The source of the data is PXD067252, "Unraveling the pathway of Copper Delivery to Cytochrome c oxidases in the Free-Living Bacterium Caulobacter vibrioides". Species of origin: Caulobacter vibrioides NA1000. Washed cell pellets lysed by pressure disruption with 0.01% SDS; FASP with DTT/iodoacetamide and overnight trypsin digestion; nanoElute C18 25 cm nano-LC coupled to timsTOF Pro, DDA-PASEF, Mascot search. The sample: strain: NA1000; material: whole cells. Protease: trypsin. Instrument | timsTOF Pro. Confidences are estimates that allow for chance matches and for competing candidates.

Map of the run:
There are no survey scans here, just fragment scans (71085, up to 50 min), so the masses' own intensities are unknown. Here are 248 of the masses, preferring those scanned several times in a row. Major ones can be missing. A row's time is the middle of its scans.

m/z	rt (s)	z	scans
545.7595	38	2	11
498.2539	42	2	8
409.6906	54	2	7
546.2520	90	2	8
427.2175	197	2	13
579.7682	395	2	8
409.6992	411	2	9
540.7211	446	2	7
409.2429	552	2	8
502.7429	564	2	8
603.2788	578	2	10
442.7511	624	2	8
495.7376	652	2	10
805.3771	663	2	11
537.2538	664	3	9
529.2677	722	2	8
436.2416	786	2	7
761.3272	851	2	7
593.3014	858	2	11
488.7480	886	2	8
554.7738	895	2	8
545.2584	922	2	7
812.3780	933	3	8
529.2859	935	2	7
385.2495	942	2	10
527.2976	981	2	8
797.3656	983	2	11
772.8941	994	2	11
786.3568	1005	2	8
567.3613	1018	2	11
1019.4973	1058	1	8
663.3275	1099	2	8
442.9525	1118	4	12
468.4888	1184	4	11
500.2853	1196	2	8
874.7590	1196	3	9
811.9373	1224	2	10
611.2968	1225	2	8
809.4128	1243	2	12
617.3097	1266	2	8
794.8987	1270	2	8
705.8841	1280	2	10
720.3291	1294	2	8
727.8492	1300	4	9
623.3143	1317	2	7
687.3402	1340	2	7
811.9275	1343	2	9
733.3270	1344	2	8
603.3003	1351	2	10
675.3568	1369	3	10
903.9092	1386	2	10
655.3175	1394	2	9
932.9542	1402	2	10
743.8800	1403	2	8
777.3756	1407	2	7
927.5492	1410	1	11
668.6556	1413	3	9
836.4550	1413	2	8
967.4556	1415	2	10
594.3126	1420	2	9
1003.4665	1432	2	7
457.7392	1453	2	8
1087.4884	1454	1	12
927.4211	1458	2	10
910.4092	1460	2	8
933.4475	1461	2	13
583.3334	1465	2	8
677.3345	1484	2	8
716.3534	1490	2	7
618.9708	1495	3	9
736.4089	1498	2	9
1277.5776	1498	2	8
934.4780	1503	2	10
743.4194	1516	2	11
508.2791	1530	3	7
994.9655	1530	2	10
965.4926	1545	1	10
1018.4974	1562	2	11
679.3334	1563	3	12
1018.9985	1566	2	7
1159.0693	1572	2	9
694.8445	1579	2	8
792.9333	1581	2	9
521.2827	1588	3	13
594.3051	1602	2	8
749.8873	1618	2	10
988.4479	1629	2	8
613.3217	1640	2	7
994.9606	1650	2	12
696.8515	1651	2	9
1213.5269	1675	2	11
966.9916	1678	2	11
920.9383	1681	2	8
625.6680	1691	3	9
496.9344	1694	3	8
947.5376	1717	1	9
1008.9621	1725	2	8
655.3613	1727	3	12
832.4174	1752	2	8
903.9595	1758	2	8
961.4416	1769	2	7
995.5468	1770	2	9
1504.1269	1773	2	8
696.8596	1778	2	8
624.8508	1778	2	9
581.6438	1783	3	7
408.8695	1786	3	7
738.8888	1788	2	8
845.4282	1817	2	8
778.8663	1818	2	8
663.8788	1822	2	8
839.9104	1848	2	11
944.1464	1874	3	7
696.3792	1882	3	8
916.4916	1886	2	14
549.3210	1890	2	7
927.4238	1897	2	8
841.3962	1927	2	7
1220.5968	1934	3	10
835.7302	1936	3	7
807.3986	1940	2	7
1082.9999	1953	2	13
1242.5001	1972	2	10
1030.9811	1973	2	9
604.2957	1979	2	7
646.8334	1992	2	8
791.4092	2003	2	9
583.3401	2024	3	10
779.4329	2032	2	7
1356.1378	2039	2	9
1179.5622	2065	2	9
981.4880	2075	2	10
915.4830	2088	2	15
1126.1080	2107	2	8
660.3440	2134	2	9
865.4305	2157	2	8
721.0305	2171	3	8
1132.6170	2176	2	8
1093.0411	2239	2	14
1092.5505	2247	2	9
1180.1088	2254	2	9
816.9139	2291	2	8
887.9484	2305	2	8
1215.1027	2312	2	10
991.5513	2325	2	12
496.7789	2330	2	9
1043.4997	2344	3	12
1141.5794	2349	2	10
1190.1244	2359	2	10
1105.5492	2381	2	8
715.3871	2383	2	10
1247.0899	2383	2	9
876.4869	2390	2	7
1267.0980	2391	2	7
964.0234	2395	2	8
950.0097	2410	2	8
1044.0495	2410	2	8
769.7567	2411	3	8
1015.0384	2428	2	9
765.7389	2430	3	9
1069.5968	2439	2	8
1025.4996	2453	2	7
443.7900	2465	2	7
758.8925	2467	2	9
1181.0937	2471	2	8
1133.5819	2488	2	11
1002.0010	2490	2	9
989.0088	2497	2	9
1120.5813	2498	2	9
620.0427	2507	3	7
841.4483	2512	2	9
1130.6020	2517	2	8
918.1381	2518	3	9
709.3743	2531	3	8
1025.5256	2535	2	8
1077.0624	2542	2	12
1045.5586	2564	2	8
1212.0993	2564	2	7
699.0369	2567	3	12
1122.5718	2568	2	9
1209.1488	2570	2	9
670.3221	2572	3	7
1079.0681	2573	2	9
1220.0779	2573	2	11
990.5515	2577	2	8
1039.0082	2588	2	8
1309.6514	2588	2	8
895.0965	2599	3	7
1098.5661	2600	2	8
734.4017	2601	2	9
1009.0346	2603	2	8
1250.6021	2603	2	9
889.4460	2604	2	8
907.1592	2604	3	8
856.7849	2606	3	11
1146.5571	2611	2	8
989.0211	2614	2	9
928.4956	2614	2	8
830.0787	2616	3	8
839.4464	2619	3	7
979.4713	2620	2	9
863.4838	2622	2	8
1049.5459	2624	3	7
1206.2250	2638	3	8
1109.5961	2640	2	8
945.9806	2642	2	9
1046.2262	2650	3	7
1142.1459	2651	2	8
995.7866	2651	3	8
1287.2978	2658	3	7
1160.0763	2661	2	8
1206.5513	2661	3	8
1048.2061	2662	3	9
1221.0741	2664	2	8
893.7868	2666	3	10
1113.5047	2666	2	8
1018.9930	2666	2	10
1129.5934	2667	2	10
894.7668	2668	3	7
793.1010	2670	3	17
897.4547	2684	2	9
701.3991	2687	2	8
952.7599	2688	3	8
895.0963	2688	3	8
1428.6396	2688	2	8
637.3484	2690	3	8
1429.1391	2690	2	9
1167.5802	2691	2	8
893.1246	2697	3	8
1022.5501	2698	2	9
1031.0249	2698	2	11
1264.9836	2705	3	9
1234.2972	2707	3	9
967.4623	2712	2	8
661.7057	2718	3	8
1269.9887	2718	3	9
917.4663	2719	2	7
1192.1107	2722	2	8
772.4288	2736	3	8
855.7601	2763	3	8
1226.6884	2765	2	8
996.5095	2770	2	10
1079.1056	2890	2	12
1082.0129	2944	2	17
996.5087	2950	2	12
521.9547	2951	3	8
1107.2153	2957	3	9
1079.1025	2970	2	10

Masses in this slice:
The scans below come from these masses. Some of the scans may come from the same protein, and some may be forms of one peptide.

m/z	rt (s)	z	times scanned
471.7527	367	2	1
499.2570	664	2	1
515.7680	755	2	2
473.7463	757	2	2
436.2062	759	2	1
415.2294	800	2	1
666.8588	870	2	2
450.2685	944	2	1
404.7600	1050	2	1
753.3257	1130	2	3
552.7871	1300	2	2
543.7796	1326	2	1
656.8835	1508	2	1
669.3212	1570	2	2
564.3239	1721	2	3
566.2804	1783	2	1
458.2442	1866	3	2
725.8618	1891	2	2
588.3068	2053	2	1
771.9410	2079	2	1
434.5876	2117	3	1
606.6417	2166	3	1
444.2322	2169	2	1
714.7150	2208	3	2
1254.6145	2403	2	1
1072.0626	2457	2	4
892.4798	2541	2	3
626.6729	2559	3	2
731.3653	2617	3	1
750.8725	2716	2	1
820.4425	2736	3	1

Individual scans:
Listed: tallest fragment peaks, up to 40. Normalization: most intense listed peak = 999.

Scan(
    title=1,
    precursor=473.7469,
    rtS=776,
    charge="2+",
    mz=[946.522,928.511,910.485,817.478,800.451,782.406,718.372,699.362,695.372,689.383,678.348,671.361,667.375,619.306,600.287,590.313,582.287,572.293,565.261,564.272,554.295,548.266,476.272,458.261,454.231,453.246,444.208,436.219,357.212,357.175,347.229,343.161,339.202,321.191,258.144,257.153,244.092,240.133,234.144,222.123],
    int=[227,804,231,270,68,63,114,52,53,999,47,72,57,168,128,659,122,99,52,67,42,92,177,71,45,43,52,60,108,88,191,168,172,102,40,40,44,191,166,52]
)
Best candidate: EVVASDAQK
Posterior probability: 80%
Could also be: EVVAADSQK - 10%
Protein: Membrane fusion protein (MFP) family protein (rsaE, A0A0H3C6E1), if the peptide is right
Assigned peaks (first sequence): 258.144 [y2-NH3] | 444.208 [y4-NH3] | 548.266 [y5] | 619.306 [y6] | 718.372 [y7]
Probable second peptide in the scan: EKVNELSK (2+, m/z 473.77): 234.144 [y2] | 347.229 [y3] | 357.212 [b3] | 476.272 [y4] | 590.313 [y5] | 689.383 [y6] | 817.478 [y7]

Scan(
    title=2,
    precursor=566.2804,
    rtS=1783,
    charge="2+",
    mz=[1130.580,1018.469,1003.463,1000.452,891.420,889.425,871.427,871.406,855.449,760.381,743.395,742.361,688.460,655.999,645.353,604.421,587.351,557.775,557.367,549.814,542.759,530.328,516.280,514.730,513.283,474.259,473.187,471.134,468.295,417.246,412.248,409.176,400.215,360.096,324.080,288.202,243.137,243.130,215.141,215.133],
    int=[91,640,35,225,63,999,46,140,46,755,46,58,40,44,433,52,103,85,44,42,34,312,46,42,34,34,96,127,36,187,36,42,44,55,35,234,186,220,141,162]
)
Best candidate: LEEDDLEIR
Posterior probability: 99%
Protein: Patatin-like phospholipase (CCNA_03494, A0A0H3CD81)
Assigned peaks: 215.141 [a2] | 243.137 [b2] | 288.202 [y2] | 400.215 [y3-NH3] | 417.246 [y3] | 473.187 [internal EDDL] | 530.328 [y4] | 645.353 [y5] | 742.361 [y6-H2O] | 760.381 [y6] | 871.406 [y7-H2O] | 889.425 [y7] | 1000.452 [y8-H2O] | 1018.469 [y8]

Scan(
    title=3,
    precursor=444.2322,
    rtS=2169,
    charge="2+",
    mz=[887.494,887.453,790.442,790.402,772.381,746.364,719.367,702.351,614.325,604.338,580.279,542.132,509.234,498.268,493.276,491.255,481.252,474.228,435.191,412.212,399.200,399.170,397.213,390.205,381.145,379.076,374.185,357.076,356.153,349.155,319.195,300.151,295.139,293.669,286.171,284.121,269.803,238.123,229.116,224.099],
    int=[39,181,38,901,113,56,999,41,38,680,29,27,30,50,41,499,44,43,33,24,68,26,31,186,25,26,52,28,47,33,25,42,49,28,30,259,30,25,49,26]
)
Best candidate: PADLTSQR
Posterior probability: 99%
Protein: Membrane fusion protein (MFP) family protein (rsaE, A0A0H3C6E1)
Assigned peaks: 229.116 [internal DL] | 284.121 [b3] | 293.669 [y5-H2O 2+] | 390.205 [y3] | 397.213 [b4] | 474.228 [y4-NH3] | 491.255 [y4] | 604.338 [y5] | 702.351 [y6-NH3] | 719.367 [y6] | 772.381 [y7-H2O] | 790.402 [y7] | 887.453 [prec]

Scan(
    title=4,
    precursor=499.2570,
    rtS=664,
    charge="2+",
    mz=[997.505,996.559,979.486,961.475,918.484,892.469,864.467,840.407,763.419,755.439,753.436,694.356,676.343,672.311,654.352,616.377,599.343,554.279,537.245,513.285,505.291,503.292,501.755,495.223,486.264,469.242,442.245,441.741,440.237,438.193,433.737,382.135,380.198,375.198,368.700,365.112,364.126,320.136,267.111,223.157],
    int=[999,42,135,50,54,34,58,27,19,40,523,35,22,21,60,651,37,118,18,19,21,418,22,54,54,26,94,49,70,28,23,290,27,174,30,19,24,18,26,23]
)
Best candidate: DEHLKAER
Posterior probability: 99%
Protein: YceI-like domain protein (CCNA_02203, A0A0H3C990)
Assigned peaks: 267.111 [internal EH] | 364.126 [b3-H2O] | 375.198 [y3] | 382.135 [b3] | 441.741 [y7 2+] | 486.264 [y4-NH3] | 495.223 [b4] | 503.292 [y4] | 599.343 [y5-NH3] | 616.377 [y5] | 676.343 [b6-H2O] | 694.356 [b6] | 753.436 [y6] | 864.467 [y7-H2O] | 997.505 [prec]

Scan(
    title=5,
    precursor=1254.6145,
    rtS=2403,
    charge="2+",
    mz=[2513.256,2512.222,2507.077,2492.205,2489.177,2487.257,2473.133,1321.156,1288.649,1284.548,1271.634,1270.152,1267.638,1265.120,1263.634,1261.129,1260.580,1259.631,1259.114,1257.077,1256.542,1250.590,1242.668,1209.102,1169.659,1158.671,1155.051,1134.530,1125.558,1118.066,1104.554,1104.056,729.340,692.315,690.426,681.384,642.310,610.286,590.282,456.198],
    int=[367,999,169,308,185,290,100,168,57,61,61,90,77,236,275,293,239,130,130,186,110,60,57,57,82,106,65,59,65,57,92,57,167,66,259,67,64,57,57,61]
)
Best candidate: ETAPSAATPDMFMGPEGKPLSFVK
Posterior probability: 60%
Protein: Glutathione hydrolase proenzyme (CCNA_00565, A0A0H3C5S0), if the peptide is right
Assigned peaks: 610.286 [b7-H2O] | 690.426 [y6] | 729.340 [b8] | 1104.056 [y21 2+] | 1104.554 [y21 2+ M+1] | 1158.671 [y11]

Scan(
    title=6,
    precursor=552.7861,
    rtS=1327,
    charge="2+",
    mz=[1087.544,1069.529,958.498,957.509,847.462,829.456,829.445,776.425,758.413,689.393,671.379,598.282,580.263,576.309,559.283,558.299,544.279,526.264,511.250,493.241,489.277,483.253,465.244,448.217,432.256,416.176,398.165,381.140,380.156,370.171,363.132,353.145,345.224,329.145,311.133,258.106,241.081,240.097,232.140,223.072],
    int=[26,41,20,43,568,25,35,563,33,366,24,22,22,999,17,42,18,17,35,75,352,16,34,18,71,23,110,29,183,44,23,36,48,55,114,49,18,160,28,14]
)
Best candidate: EQASLSGSIGR
Posterior probability: 99%
Protein: Membrane fusion protein (MFP) family protein (rsaE, A0A0H3C6E1)
Assigned peaks: 232.140 [y2] | 240.097 [b2-H2O] | 241.081 [b2-NH3] | 258.106 [b2] | 311.133 [b3-H2O] | 329.145 [b3] | 345.224 [y3] | 398.165 [b4-H2O] | 416.176 [b4] | 432.256 [y4] | 489.277 [y5] | 511.250 [b5-H2O] | 558.299 [y6-H2O] | 559.283 [y6-NH3] | 576.309 [y6] | 598.282 [b6-H2O] | 671.379 [y7-H2O] | 689.393 [y7] | 758.413 [y8-H2O] | 776.425 [y8] | 829.456 [y9-H2O] | 847.462 [y9] | 957.509 [y10-H2O] | 958.498 [y10-NH3]

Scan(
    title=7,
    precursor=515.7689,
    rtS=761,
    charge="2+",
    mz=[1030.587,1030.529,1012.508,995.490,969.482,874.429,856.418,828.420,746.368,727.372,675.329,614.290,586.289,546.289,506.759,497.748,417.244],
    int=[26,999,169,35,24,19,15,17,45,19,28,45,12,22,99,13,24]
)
Best candidate: QRAEELER
Posterior probability: 99%
Protein: Lysozyme inhibitor LprI-like N-terminal domain-containing protein (CC_2991, Q9A452)
Assigned peaks: 417.244 [y3] | 506.759 [prec-H2O 2+] | 546.289 [y4] | 614.290 [b5] | 675.329 [y5] | 727.372 [b6] | 746.368 [y6] | 828.420 [a7] | 856.418 [b7] | 1030.529 [prec]

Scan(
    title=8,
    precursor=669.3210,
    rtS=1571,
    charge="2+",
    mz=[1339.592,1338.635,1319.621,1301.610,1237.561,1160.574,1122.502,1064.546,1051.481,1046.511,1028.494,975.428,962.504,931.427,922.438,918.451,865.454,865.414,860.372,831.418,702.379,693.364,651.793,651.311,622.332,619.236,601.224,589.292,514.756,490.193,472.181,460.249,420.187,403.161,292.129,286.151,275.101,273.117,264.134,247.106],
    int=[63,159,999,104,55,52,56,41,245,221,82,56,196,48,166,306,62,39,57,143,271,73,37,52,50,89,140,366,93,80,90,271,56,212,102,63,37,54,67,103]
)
Best candidate: QYQSEIEGIDR
Posterior probability: 99%
Protein: Membrane fusion protein (MFP) family protein (rsaE, A0A0H3C6E1)
Assigned peaks: 264.134 [a2] | 273.117 [y2-NH3] | 275.101 [b2-NH3] | 292.129 [b2] | 403.161 [b3-NH3] | 420.187 [b3] | 460.249 [y4] | 490.193 [b4-NH3] | 514.756 [y9-H2O 2+] | 589.292 [y5] | 619.236 [b5-NH3] | 702.379 [y6] | 831.418 [y7] | 860.372 [b7-H2O] | 918.451 [y8] | 1028.494 [y9-H2O] | 1046.511 [y9]

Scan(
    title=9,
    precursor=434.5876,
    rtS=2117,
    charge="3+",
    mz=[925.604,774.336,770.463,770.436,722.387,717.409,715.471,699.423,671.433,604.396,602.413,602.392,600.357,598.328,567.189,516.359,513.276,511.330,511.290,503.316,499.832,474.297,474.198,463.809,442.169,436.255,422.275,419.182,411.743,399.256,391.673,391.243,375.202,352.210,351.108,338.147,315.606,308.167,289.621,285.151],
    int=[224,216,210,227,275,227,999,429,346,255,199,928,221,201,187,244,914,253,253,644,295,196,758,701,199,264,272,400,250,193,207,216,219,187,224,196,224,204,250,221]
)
Best candidate: SSMAPLIVLDKK
Posterior probability: 90%
Protein: Glutathione hydrolase proenzyme (CCNA_00565, A0A0H3C5S0)
Assigned peaks: 474.198 [b5] | 503.316 [y4] | 602.392 [y5] | 715.471 [y6] | 925.604 [y8]

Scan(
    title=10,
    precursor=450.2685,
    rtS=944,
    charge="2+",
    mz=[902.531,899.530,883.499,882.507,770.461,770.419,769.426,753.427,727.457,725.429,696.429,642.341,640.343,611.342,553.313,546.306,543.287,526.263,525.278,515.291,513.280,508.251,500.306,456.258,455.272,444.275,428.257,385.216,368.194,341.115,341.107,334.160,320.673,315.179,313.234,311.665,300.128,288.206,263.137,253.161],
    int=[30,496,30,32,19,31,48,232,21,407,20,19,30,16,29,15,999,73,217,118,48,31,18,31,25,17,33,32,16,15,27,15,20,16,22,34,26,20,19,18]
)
Best candidate: IRDASPIK
Posterior probability: 99%
Protein: Patatin-like phospholipase (CCNA_03494, A0A0H3CD81)
Assigned peaks: 253.161 [b2-NH3] | 263.137 [b5-H2O 2+] | 311.665 [b6-H2O 2+] | 320.673 [b6 2+] | 368.194 [b3-NH3] | 385.216 [b3] | 428.257 [a4] | 444.275 [y4] | 456.258 [b4] | 515.291 [a5] | 525.278 [b5-H2O] | 526.263 [b5-NH3] | 543.287 [b5] | 640.343 [b6] | 725.429 [a7] | 753.427 [b7] | 769.426 [y7-NH3] | 899.530 [prec]

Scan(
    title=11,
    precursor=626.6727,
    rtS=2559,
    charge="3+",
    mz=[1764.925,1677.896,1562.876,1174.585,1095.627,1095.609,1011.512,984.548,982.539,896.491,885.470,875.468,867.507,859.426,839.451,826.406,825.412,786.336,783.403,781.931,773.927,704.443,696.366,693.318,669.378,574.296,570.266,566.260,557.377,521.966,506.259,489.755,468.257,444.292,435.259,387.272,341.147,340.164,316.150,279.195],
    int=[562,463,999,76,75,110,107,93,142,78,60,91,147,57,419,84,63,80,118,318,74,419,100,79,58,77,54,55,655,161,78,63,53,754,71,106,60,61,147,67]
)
Best candidate: ISDPQNKLDYFLGIVR
Posterior probability: 99%
Protein: Membrane fusion protein (MFP) family protein (rsaE, A0A0H3C6E1)
Assigned peaks: 279.195 [y5 2+] | 316.150 [b3] | 340.164 [internal PQN] | 341.147 [internal DPQ] | 387.272 [y3] | 444.292 [y4] | 468.257 [internal PQNK] | 506.259 [b9 2+] | 557.377 [y5] | 669.378 [y11 2+] | 696.366 [internal PQNKLD] | 704.443 [y6] | 781.931 [y13 2+] | 783.403 [b7] | 839.451 [y14 2+] | 867.507 [y7] | 896.491 [b8] | 982.539 [y8] | 1011.512 [b9] | 1095.627 [y9] | 1174.585 [b10] | 1562.876 [y13] | 1677.896 [y14] | 1764.925 [y15]

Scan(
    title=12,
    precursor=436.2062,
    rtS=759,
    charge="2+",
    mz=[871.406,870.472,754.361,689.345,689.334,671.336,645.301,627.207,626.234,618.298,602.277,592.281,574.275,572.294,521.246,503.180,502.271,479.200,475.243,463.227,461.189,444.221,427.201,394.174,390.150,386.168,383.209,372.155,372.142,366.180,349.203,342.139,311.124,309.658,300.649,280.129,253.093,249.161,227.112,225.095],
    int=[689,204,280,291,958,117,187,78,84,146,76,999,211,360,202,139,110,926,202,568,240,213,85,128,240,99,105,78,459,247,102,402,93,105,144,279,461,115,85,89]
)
Best candidate: (-18.01)-EAPLHDHA
Posterior probability: 70%
Protein: Phosphoribosyl-AMP cyclohydrolase (hisI, B8GZS0), if the peptide is right
Assigned peaks: 225.095 [internal HD-CO] | 227.112 [y2] | 253.093 [internal HD] | 280.129 [b3] | 342.139 [y3] | 390.150 [internal HDH] | 427.201 [prec-H2O 2+] | 461.189 [y4-H2O] | 463.227 [internal PLHD] | 479.200 [y4] | 574.275 [y5-H2O] | 592.281 [y5] | 645.301 [b6] | 689.334 [y6] | 871.406 [prec]

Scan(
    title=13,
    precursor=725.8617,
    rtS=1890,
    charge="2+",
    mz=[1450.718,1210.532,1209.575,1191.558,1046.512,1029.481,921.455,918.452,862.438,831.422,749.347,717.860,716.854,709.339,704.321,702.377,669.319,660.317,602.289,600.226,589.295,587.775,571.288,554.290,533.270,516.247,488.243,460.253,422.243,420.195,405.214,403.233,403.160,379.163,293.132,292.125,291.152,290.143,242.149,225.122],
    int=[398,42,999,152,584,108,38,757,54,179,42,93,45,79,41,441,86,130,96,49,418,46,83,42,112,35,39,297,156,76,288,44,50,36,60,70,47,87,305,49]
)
Compared with scan 8, the neutral mass is about 113.08 Da heavier. The peaks in common include scan 8's y4, y5, y6, y7, y8 and y9. Shifted by that mass: that scan's b2 to 405.214 (b3 here), b3 to 533.270 (b4 here).
Best candidate: LQYQSEIEGIDR
Posterior probability: 99%
Protein: Membrane fusion protein (MFP) family protein (rsaE, A0A0H3C6E1)
Assigned peaks: 225.122 [b2-NH3] | 242.149 [b2] | 290.143 [y2] | 379.163 [internal YQS] | 403.233 [y3] | 405.214 [b3] | 460.253 [y4] | 516.247 [b4-NH3] | 533.270 [b4] | 571.288 [y5-H2O] | 589.295 [y5] | 602.289 [b5-H2O] | 660.317 [y11-H2O 2+] | 669.319 [y11 2+] | 702.377 [y6] | 716.854 [prec-H2O 2+] | 749.347 [b6] | 831.422 [y7] | 862.438 [b7] | 918.452 [y8] | 1029.481 [y9-NH3] | 1046.512 [y9] | 1191.558 [y10-H2O] | 1209.575 [y10] | 1450.718 [prec]

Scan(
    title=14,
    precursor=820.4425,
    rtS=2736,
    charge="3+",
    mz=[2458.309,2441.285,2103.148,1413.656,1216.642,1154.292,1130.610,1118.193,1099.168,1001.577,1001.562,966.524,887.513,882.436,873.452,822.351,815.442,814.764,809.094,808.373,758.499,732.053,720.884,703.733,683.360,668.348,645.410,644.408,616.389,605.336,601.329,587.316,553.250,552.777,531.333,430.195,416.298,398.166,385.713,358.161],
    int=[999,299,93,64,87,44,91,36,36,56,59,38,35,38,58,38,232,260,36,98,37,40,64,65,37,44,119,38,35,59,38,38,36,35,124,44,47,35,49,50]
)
Best candidate: QTQGLKDQLGFIEDELIDLRK
Posterior probability: 90%
Protein: Membrane fusion protein (MFP) family protein (rsaE, A0A0H3C6E1)
Assigned peaks: 358.161 [internal IED] | 398.166 [b4-NH3] | 416.298 [y3] | 644.408 [y5] | 720.884 [b13-H2O 2+] | 814.764 [prec-NH3 3+] | 882.436 [b8-NH3] | 966.524 [y16 2+] | 1001.562 [y8] | 1130.610 [y9] | 1216.642 [b11]

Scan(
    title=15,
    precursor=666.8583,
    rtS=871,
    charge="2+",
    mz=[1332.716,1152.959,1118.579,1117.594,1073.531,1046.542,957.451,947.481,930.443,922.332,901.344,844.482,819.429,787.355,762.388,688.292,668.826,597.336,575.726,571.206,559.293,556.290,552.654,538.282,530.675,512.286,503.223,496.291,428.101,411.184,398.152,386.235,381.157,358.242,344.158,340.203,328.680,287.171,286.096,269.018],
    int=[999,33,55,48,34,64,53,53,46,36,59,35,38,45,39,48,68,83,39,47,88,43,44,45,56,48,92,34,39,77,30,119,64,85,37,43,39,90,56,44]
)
Best candidate: SKAVQGASDTQLK
Posterior probability: 99%
Protein: Membrane fusion protein (MFP) family protein (rsaE, A0A0H3C6E1)
Assigned peaks: 287.171 [b3] | 344.158 [internal QGAS] | 358.242 [a4] | 386.235 [b4] | 496.291 [b5-H2O] | 559.293 [y11 2+] | 762.388 [y7] | 819.429 [y8] | 930.443 [y9-NH3] | 947.481 [y9] | 1046.542 [y10] | 1073.531 [b11] | 1117.594 [y11] | 1332.716 [prec]

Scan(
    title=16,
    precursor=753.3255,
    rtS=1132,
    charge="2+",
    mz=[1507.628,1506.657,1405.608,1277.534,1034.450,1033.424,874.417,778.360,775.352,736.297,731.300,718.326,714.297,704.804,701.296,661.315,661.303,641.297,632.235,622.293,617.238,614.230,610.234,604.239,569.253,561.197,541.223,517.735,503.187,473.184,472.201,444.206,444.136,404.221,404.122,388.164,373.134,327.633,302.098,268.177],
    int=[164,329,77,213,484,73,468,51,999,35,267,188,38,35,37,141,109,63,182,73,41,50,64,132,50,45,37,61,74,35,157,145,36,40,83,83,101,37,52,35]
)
Best candidate: VEDGAC(+57.02)VGGPC(+57.02)TGAR
Posterior probability: 99%
Protein: Rieske (2Fe-2S) domain protein (CCNA_02613, A0A0H3CA82)
Assigned peaks: 302.098 [internal EDG] | 373.134 [internal EDGA] | 388.164 [internal GAC(+57.02)V] | 404.122 [internal DGAC(+57.02)] | 404.221 [y4] | 444.206 [a5] | 472.201 [b5] | 517.735 [y10 2+] | 604.239 [a6] | 614.230 [b6-H2O] | 632.235 [b6] | 661.303 [y6] | 701.296 [y7-NH3] | 718.326 [y7] | 731.300 [b7] | 775.352 [y8] | 874.417 [y9] | 1034.450 [y10] | 1277.534 [y13]

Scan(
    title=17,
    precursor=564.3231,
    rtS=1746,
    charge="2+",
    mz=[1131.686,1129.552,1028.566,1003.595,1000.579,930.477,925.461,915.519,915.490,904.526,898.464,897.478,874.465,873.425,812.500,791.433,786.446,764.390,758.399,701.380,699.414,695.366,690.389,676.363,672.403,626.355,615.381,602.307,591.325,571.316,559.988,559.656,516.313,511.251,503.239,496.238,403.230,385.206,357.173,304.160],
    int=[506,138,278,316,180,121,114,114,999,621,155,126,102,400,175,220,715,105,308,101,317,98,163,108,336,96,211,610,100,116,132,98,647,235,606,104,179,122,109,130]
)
Best candidate: VLENGVLVER
Posterior probability: 99%
Protein: Phosphoribosyl-AMP cyclohydrolase (hisI, B8GZS0)
Assigned peaks: 304.160 [y2] | 403.230 [y3] | 496.238 [b5-NH3] | 516.313 [y4] | 615.381 [y5] | 672.403 [y6] | 786.446 [y7] | 897.478 [y8-H2O] | 898.464 [y8-NH3] | 915.490 [y8] | 1028.566 [y9]
Probable second peptide in the scan: AALDGVVPAC(+57.02)R (2+, m/z 564.79): 503.239 [y4] | 602.307 [y5] | 701.380 [y6] | 758.399 [y7] | 873.425 [y8]

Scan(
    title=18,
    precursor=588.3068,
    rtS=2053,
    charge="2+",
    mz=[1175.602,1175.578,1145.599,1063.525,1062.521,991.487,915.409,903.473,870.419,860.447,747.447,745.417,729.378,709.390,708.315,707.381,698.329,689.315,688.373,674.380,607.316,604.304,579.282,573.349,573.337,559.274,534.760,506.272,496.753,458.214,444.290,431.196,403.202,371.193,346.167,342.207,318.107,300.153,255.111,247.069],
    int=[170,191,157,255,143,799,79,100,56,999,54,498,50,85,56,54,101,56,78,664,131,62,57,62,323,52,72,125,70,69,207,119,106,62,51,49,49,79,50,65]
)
Best candidate: none found

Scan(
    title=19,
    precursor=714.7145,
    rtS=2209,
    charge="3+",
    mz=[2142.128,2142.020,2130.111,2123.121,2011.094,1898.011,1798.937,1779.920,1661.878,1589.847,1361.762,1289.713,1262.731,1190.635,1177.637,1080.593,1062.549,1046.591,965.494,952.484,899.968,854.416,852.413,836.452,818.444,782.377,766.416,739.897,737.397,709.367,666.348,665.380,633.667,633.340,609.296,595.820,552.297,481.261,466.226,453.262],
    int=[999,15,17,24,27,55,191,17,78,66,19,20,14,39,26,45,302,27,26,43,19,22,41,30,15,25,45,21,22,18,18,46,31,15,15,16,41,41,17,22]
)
Best candidate: MLVHAITADKPLADLSMSTK
Posterior probability: 99%
Protein: Patatin-like phospholipase (CCNA_03494, A0A0H3CD81)
Assigned peaks: 453.262 [a4] | 466.226 [y4] | 481.261 [b4] | 552.297 [b5] | 595.820 [y11 2+] | 633.340 [y18 3+] | 665.380 [b6] | 666.348 [y6] | 766.416 [b7] | 852.413 [y8] | 899.968 [y17 2+] | 952.484 [b9] | 965.494 [y9] | 1062.549 [y10] | 1080.593 [b10] | 1177.637 [b11] | 1190.635 [y11] | 1361.762 [b13] | 1589.847 [b15] | 1661.878 [y16] | 1798.937 [y17] | 1898.011 [y18] | 2011.094 [y19] | 2142.128 [prec]

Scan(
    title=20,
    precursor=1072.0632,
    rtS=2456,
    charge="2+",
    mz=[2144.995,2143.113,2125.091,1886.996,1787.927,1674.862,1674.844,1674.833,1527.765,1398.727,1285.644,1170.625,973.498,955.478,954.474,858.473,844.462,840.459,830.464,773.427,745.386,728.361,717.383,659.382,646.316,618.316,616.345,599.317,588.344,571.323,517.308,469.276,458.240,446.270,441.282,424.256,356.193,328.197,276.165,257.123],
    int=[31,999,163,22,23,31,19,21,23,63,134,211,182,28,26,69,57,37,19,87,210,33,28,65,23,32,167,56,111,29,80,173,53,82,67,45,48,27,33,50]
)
Best candidate: AGQVLFELDPTQANAAAGITR
Posterior probability: 99%
Protein: Membrane fusion protein (MFP) family protein (rsaE, A0A0H3C6E1)
Assigned peaks: 257.123 [b3] | 276.165 [y2] | 328.197 [a4] | 356.193 [b4] | 441.282 [a5] | 446.270 [y4] | 469.276 [b5] | 517.308 [y5] | 571.323 [y6-NH3] | 588.344 [y6] | 599.317 [b6-NH3] | 616.345 [b6] | 659.382 [y7] | 728.361 [b7-NH3] | 745.386 [b7] | 773.427 [y8] | 840.459 [b8-H2O] | 844.462 [y9] | 858.473 [b8] | 955.478 [b9-H2O] | 973.498 [b9] | 1170.625 [y12] | 1285.644 [y13] | 1398.727 [y14] | 1527.765 [y15] | 1674.844 [y16] | 1787.927 [y17] | 1886.996 [y18] | 2143.113 [prec]

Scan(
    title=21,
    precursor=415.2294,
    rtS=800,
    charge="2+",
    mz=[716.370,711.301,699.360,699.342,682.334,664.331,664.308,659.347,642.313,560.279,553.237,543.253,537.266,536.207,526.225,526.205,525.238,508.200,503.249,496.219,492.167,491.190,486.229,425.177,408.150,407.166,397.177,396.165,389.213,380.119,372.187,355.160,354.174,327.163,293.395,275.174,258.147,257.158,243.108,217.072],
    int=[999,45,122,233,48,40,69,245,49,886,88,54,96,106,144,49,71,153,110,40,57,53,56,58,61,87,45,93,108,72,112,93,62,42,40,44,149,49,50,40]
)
Best candidate: IGVGNNQK
Posterior probability: 99%
Protein: YceI-like domain protein (CCNA_02203, A0A0H3C990)
Assigned peaks: 243.108 [internal NQ] | 258.147 [y2-NH3] | 275.174 [y2] | 372.187 [y3-NH3] | 389.213 [y3] | 486.229 [y4-NH3] | 503.249 [y4] | 543.253 [y5-NH3] | 560.279 [y5] | 642.313 [y6-NH3] | 659.347 [y6] | 699.342 [y7-NH3] | 716.370 [y7]

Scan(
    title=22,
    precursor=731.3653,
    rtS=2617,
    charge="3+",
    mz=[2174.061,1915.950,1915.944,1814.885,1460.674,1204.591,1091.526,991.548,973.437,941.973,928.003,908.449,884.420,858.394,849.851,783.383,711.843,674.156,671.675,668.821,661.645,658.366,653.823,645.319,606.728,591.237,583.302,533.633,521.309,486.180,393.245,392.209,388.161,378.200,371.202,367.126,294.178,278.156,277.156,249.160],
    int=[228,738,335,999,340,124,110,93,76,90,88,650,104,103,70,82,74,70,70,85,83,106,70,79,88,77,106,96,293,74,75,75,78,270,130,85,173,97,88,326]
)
Best candidate: YLTPDGDLILC(+57.02)SWHGAVFK
Posterior probability: 90%
Protein: Rieske (2Fe-2S) domain protein (CCNA_02613, A0A0H3CA82)
Assigned peaks: 249.160 [a2] | 277.156 [b2] | 294.178 [y2] | 378.200 [b3] | 393.245 [y3] | 521.309 [y5] | 658.366 [y6] | 1091.526 [y9] | 1204.591 [y10] | 1814.885 [y16] | 1915.944 [y17]

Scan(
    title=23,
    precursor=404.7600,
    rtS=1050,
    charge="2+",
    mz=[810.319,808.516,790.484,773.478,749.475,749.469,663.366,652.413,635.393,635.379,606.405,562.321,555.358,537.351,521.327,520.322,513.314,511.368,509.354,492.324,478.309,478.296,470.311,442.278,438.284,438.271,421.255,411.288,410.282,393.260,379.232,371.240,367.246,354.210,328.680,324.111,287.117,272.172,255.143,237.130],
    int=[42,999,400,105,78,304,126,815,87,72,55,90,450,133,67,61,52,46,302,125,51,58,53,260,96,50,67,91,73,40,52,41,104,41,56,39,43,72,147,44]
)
Best candidate: RPIAVPR
Posterior probability: 99%
Protein: Transporter, drug/metabolite exporter family (CCNA_03128, A0A0H3CAU2)
Assigned peaks: 255.143 [y2-NH3] | 272.172 [y2] | 354.210 [y3-NH3] | 367.246 [b3] | 371.240 [y3] | 421.255 [b4-NH3] | 438.284 [b4] | 442.278 [y4] | 509.354 [a5] | 520.322 [b5-NH3] | 537.351 [b5] | 555.358 [y5] | 635.393 [y6-NH3] | 652.413 [y6] | 808.516 [prec]

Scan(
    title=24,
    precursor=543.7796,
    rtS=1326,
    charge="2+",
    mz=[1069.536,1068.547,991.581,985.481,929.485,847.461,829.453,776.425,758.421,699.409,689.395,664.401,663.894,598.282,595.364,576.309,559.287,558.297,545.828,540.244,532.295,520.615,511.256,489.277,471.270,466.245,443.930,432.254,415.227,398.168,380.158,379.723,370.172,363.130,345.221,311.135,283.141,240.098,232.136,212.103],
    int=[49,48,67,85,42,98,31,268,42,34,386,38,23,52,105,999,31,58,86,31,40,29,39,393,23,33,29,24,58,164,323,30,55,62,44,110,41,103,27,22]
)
Compared with scan 6, this peptide measures about 18.01 Da lighter. Shared peaks include scan 6's y3, y4, y5, y6, y7, y8 and y9. Moved by the same mass: scan 6's b2 to 240.098, b3 to 311.135, b4 to 398.168.
Best candidate: (-18.01)-EQASLSGSIGR
Posterior probability: 75%
Protein: Membrane fusion protein (MFP) family protein (rsaE, A0A0H3C6E1), if the peptide is right
Assigned peaks: 212.103 [a2] | 240.098 [b2] | 283.141 [a3] | 311.135 [b3] | 345.221 [y3] | 370.172 [a4] | 380.158 [b4-H2O] | 398.168 [b4] | 415.227 [y4-NH3] | 432.254 [y4] | 471.270 [y5-H2O] | 489.277 [y5] | 511.256 [b5] | 558.297 [y6-H2O] | 559.287 [y6-NH3] | 576.309 [y6] | 598.282 [b6] | 689.395 [y7] | 758.421 [y8-H2O] | 776.425 [y8] | 829.453 [y9-H2O] | 847.461 [y9]

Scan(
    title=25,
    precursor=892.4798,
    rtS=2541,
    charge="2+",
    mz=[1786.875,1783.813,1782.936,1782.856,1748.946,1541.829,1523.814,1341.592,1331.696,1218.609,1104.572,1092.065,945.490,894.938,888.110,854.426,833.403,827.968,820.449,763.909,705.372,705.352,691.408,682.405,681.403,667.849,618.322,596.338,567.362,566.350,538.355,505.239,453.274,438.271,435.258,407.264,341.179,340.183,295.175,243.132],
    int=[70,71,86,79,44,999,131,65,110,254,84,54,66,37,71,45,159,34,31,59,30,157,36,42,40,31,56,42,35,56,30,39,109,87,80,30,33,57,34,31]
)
Best candidate: EIPILNGTIQSLSQDR
Posterior probability: 99%
Protein: Membrane fusion protein (MFP) family protein (rsaE, A0A0H3C6E1)
Assigned peaks: 243.132 [b2] | 340.183 [b3] | 435.258 [b4-H2O] | 438.271 [internal PILN] | 453.274 [b4] | 505.239 [y4] | 566.350 [b5] | 596.338 [internal PILNGT] | 618.322 [y5] | 705.352 [y6] | 820.449 [b8-H2O] | 827.968 [y15 2+] | 833.403 [y7] | 1104.572 [y10] | 1218.609 [y11] | 1331.696 [y12] | 1523.814 [y14-H2O] | 1541.829 [y14]

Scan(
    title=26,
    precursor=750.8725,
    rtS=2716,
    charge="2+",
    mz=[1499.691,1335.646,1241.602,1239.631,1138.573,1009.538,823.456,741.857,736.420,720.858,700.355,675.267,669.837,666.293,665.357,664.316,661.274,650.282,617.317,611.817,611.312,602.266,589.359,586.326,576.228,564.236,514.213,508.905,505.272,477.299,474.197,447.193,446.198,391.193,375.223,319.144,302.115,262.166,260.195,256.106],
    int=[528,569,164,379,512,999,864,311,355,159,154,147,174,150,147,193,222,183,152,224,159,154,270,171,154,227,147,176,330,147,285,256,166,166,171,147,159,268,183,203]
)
Best candidate: FNTEWSFLTDLK
Posterior probability: 99%
Protein: Patatin-like phospholipase (CCNA_03494, A0A0H3CD81)
Assigned peaks: 260.195 [y2] | 375.223 [y3] | 474.197 [b4-H2O] | 505.272 [y8 2+] | 589.359 [y5] | 611.312 [y10-H2O 2+] | 611.817 [y10-H2O 2+ M+1] | 661.274 [b5-NH3] | 736.420 [y6] | 741.857 [prec-H2O 2+] | 823.456 [y7] | 1009.538 [y8] | 1138.573 [y9] | 1239.631 [y10] | 1335.646 [y11-H2O]

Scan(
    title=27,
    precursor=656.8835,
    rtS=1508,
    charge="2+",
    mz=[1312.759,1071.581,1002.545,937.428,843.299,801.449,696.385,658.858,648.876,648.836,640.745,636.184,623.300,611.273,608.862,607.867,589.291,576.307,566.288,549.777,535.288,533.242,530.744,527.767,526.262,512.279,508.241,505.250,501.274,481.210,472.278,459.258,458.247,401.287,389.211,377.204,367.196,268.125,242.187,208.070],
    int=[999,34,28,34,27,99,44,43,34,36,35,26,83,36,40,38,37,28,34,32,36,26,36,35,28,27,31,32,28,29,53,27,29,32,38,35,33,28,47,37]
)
Best candidate: KLAAQVLAEGAGGK
Posterior probability: 90%
Protein: Type I restriction-modification system restriction subunit (CCNA_00659, A0A0H3C5A5)
Assigned peaks: 242.187 [b2] | 389.211 [y5] | 589.291 [y7] | 801.449 [y9] | 1071.581 [y12] | 1312.759 [prec]

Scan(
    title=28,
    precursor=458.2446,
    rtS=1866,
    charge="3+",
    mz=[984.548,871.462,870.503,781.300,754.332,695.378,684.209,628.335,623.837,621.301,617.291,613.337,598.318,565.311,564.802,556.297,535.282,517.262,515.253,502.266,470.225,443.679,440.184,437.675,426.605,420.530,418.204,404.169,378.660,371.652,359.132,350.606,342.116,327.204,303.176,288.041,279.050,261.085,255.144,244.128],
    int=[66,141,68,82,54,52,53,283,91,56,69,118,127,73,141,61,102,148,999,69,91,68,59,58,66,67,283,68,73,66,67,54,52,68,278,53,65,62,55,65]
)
Best candidate: FPGSLDKLPDGAR
Posterior probability: 99%
Protein: MAPEG family protein (CCNA_03010, A0A0H3CC08)
Assigned peaks: 244.128 [internal DK] | 303.176 [y3] | 418.204 [y4] | 470.225 [internal PGSLD] | 502.266 [b5] | 515.253 [y5] | 556.297 [y11-NH3 2+] | 564.802 [y11 2+] | 598.318 [internal PGSLDK] | 613.337 [y12 2+] | 617.291 [b6] | 628.335 [y6] | 871.462 [y8] | 984.548 [y9]

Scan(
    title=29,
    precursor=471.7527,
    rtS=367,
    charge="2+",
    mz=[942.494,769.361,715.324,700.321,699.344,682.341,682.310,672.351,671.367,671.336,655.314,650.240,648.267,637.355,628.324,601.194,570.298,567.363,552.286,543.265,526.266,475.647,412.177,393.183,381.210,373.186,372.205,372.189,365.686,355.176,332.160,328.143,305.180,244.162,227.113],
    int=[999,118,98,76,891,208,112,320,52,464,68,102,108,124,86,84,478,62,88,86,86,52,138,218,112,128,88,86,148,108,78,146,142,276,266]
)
Best candidate: SRQPTEPK
Posterior probability: 85%
Protein: LacI-family transcriptional regulator SucR (CCNA_01195, A0A0H3C7J3)
Assigned peaks: 227.113 [b2-NH3] | 244.162 [y2] | 355.176 [b3-NH3] | 372.205 [b3] | 552.286 [b5-H2O] | 570.298 [b5] | 682.310 [b6-NH3] | 682.341 [y6-NH3] | 699.344 [b6]

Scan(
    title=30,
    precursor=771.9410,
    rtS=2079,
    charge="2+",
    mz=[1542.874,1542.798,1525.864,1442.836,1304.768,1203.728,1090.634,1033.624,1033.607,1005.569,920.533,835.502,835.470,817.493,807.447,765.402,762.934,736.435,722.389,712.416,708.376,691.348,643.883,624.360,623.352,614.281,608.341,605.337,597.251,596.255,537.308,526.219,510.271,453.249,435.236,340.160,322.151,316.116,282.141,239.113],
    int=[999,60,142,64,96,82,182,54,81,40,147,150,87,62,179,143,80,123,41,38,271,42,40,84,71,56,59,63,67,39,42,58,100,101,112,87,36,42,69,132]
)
Best candidate: THTIGLIVPLGHER
Posterior probability: 99%
Protein: LacI-family transcriptional regulator SucR (CCNA_01195, A0A0H3C7J3)
Assigned peaks: 239.113 [b2] | 322.151 [b3-H2O] | 340.160 [b3] | 435.236 [b4-H2O] | 453.249 [b4] | 510.271 [b5] | 537.308 [y10-NH3 2+] | 605.337 [b6-H2O] | 623.352 [b6] | 643.883 [y12-H2O 2+] | 691.348 [y6-NH3] | 708.376 [y6] | 712.416 [y13-H2O 2+] | 736.435 [b7] | 762.934 [prec-H2O 2+] | 807.447 [y7] | 817.493 [b8-H2O] | 835.502 [b8] | 920.533 [y8] | 1033.607 [y9] | 1090.634 [y10] | 1203.728 [y11] | 1304.768 [y12] | 1542.874 [prec]

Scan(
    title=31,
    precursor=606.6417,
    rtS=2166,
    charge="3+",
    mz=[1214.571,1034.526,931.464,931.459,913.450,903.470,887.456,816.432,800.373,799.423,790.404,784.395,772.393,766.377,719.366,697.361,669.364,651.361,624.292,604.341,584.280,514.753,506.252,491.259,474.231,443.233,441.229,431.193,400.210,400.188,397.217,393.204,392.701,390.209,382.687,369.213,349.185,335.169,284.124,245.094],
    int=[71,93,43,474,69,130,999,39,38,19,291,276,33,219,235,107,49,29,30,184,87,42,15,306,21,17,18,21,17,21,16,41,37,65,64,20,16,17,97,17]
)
Compared with scan 3, the neutral mass is about 930.45 Da heavier. Shared peaks include scan 3's y3, y4, y5, y6 and y7. Moved by the same mass: scan 3's b3 to 1214.571 (b11 here).
Best candidate: DQRPSISFPADLTSQR
Posterior probability: 99%
Protein: Membrane fusion protein (MFP) family protein (rsaE, A0A0H3C6E1)
Assigned peaks: 284.124 [internal PAD] | 349.185 [b6 2+] | 390.209 [y3] | 392.701 [b7 2+] | 431.193 [internal FPAD] | 474.231 [y4-NH3] | 491.259 [y4] | 506.252 [b9-NH3 2+] | 584.280 [b5] | 604.341 [y5] | 669.364 [a6] | 697.361 [b6] | 719.366 [y6] | 766.377 [b7-H2O] | 772.393 [y7-H2O] | 784.395 [b7] | 790.404 [y7] | 887.456 [y8] | 903.470 [a8] | 913.450 [b8-H2O] | 931.464 [b8] | 1034.526 [y9] | 1214.571 [b11]

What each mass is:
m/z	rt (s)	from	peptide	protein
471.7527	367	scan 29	SRQPTEPK	LacI-family transcriptional regulator SucR (A0A0H3C7J3)
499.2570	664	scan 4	DEHLKAER	YceI-like domain protein (A0A0H3C990)
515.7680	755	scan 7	QRAEELER	Lysozyme inhibitor LprI-like N-terminal domain-containing protein (Q9A452)
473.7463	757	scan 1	EVVASDAQK (uncertain)	rsaE, if the peptide is right
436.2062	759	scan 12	(-18.01)-EAPLHDHA (uncertain)	hisI, if the peptide is right
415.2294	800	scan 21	IGVGNNQK	YceI-like domain protein (A0A0H3C990)
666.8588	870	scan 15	SKAVQGASDTQLK	rsaE
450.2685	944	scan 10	IRDASPIK	Patatin-like phospholipase (A0A0H3CD81)
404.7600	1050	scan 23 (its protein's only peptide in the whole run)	RPIAVPR	Transporter, drug/metabolite exporter family (A0A0H3CAU2) (rests on one peptide)
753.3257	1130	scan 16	VEDGAC(+57.02)VGGPC(+57.02)TGAR	Rieske (2Fe-2S) domain protein (A0A0H3CA82)
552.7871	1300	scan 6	EQASLSGSIGR	rsaE
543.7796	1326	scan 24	(-18.01)-EQASLSGSIGR (uncertain)	rsaE, if the peptide is right
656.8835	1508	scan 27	KLAAQVLAEGAGGK	Type I restriction-modification system restriction subunit (A0A0H3C5A5)
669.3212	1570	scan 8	QYQSEIEGIDR	rsaE
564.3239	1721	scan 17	VLENGVLVER	hisI
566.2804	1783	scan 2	LEEDDLEIR	Patatin-like phospholipase (A0A0H3CD81)
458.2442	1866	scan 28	FPGSLDKLPDGAR	MAPEG family protein (A0A0H3CC08)
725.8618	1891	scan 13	LQYQSEIEGIDR	rsaE
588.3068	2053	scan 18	unlabelled	-
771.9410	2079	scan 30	THTIGLIVPLGHER	LacI-family transcriptional regulator SucR (A0A0H3C7J3)
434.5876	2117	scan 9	SSMAPLIVLDKK	Glutathione hydrolase proenzyme (A0A0H3C5S0)
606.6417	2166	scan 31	DQRPSISFPADLTSQR	rsaE
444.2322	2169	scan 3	PADLTSQR	rsaE
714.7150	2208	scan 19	MLVHAITADKPLADLSMSTK	Patatin-like phospholipase (A0A0H3CD81)
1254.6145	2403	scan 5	ETAPSAATPDMFMGPEGKPLSFVK (uncertain)	Glutathione hydrolase proenzyme (A0A0H3C5S0), if the peptide is right
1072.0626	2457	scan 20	AGQVLFELDPTQANAAAGITR	rsaE
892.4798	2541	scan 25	EIPILNGTIQSLSQDR	rsaE
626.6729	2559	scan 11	ISDPQNKLDYFLGIVR	rsaE
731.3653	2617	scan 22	YLTPDGDLILC(+57.02)SWHGAVFK	Rieske (2Fe-2S) domain protein (A0A0H3CA82)
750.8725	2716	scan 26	FNTEWSFLTDLK	Patatin-like phospholipase (A0A0H3CD81)
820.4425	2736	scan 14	QTQGLKDQLGFIEDELIDLRK	rsaE

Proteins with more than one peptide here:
- Scans 2, 10, 19 and 26: 4 peptides of Patatin-like phospholipase (CCNA_03494, A0A0H3CD81). These scans cover residues 38-46, 152-159 and 291-322 of its 353 residues.
- Scans 3, 6, 8, 11, 13, 14, 15, 20, 25 and 31: 10 peptides of Membrane fusion protein (MFP) family protein (rsaE, A0A0H3C6E1). These scans cover residues 80-100, 118-133, 168-200, 218-228, 234-246 and 355-386 of its 436 residues. Scans 1 and 24 may belong here too.
- Scans 4 and 21: 2 peptides of YceI-like domain protein (CCNA_02203, A0A0H3C990). These scans cover residues 89-96 and 145-152 of its 192 residues.
- Scans 16 and 22: 2 peptides of Rieske (2Fe-2S) domain protein (CCNA_02613, A0A0H3CA82). These scans cover residues 77-110 of its 126 residues.
- Scans 29 and 30: 2 peptides of LacI-family transcriptional regulator SucR (CCNA_01195, A0A0H3C7J3). These scans cover residues 2-9 and 70-83 of its 341 residues.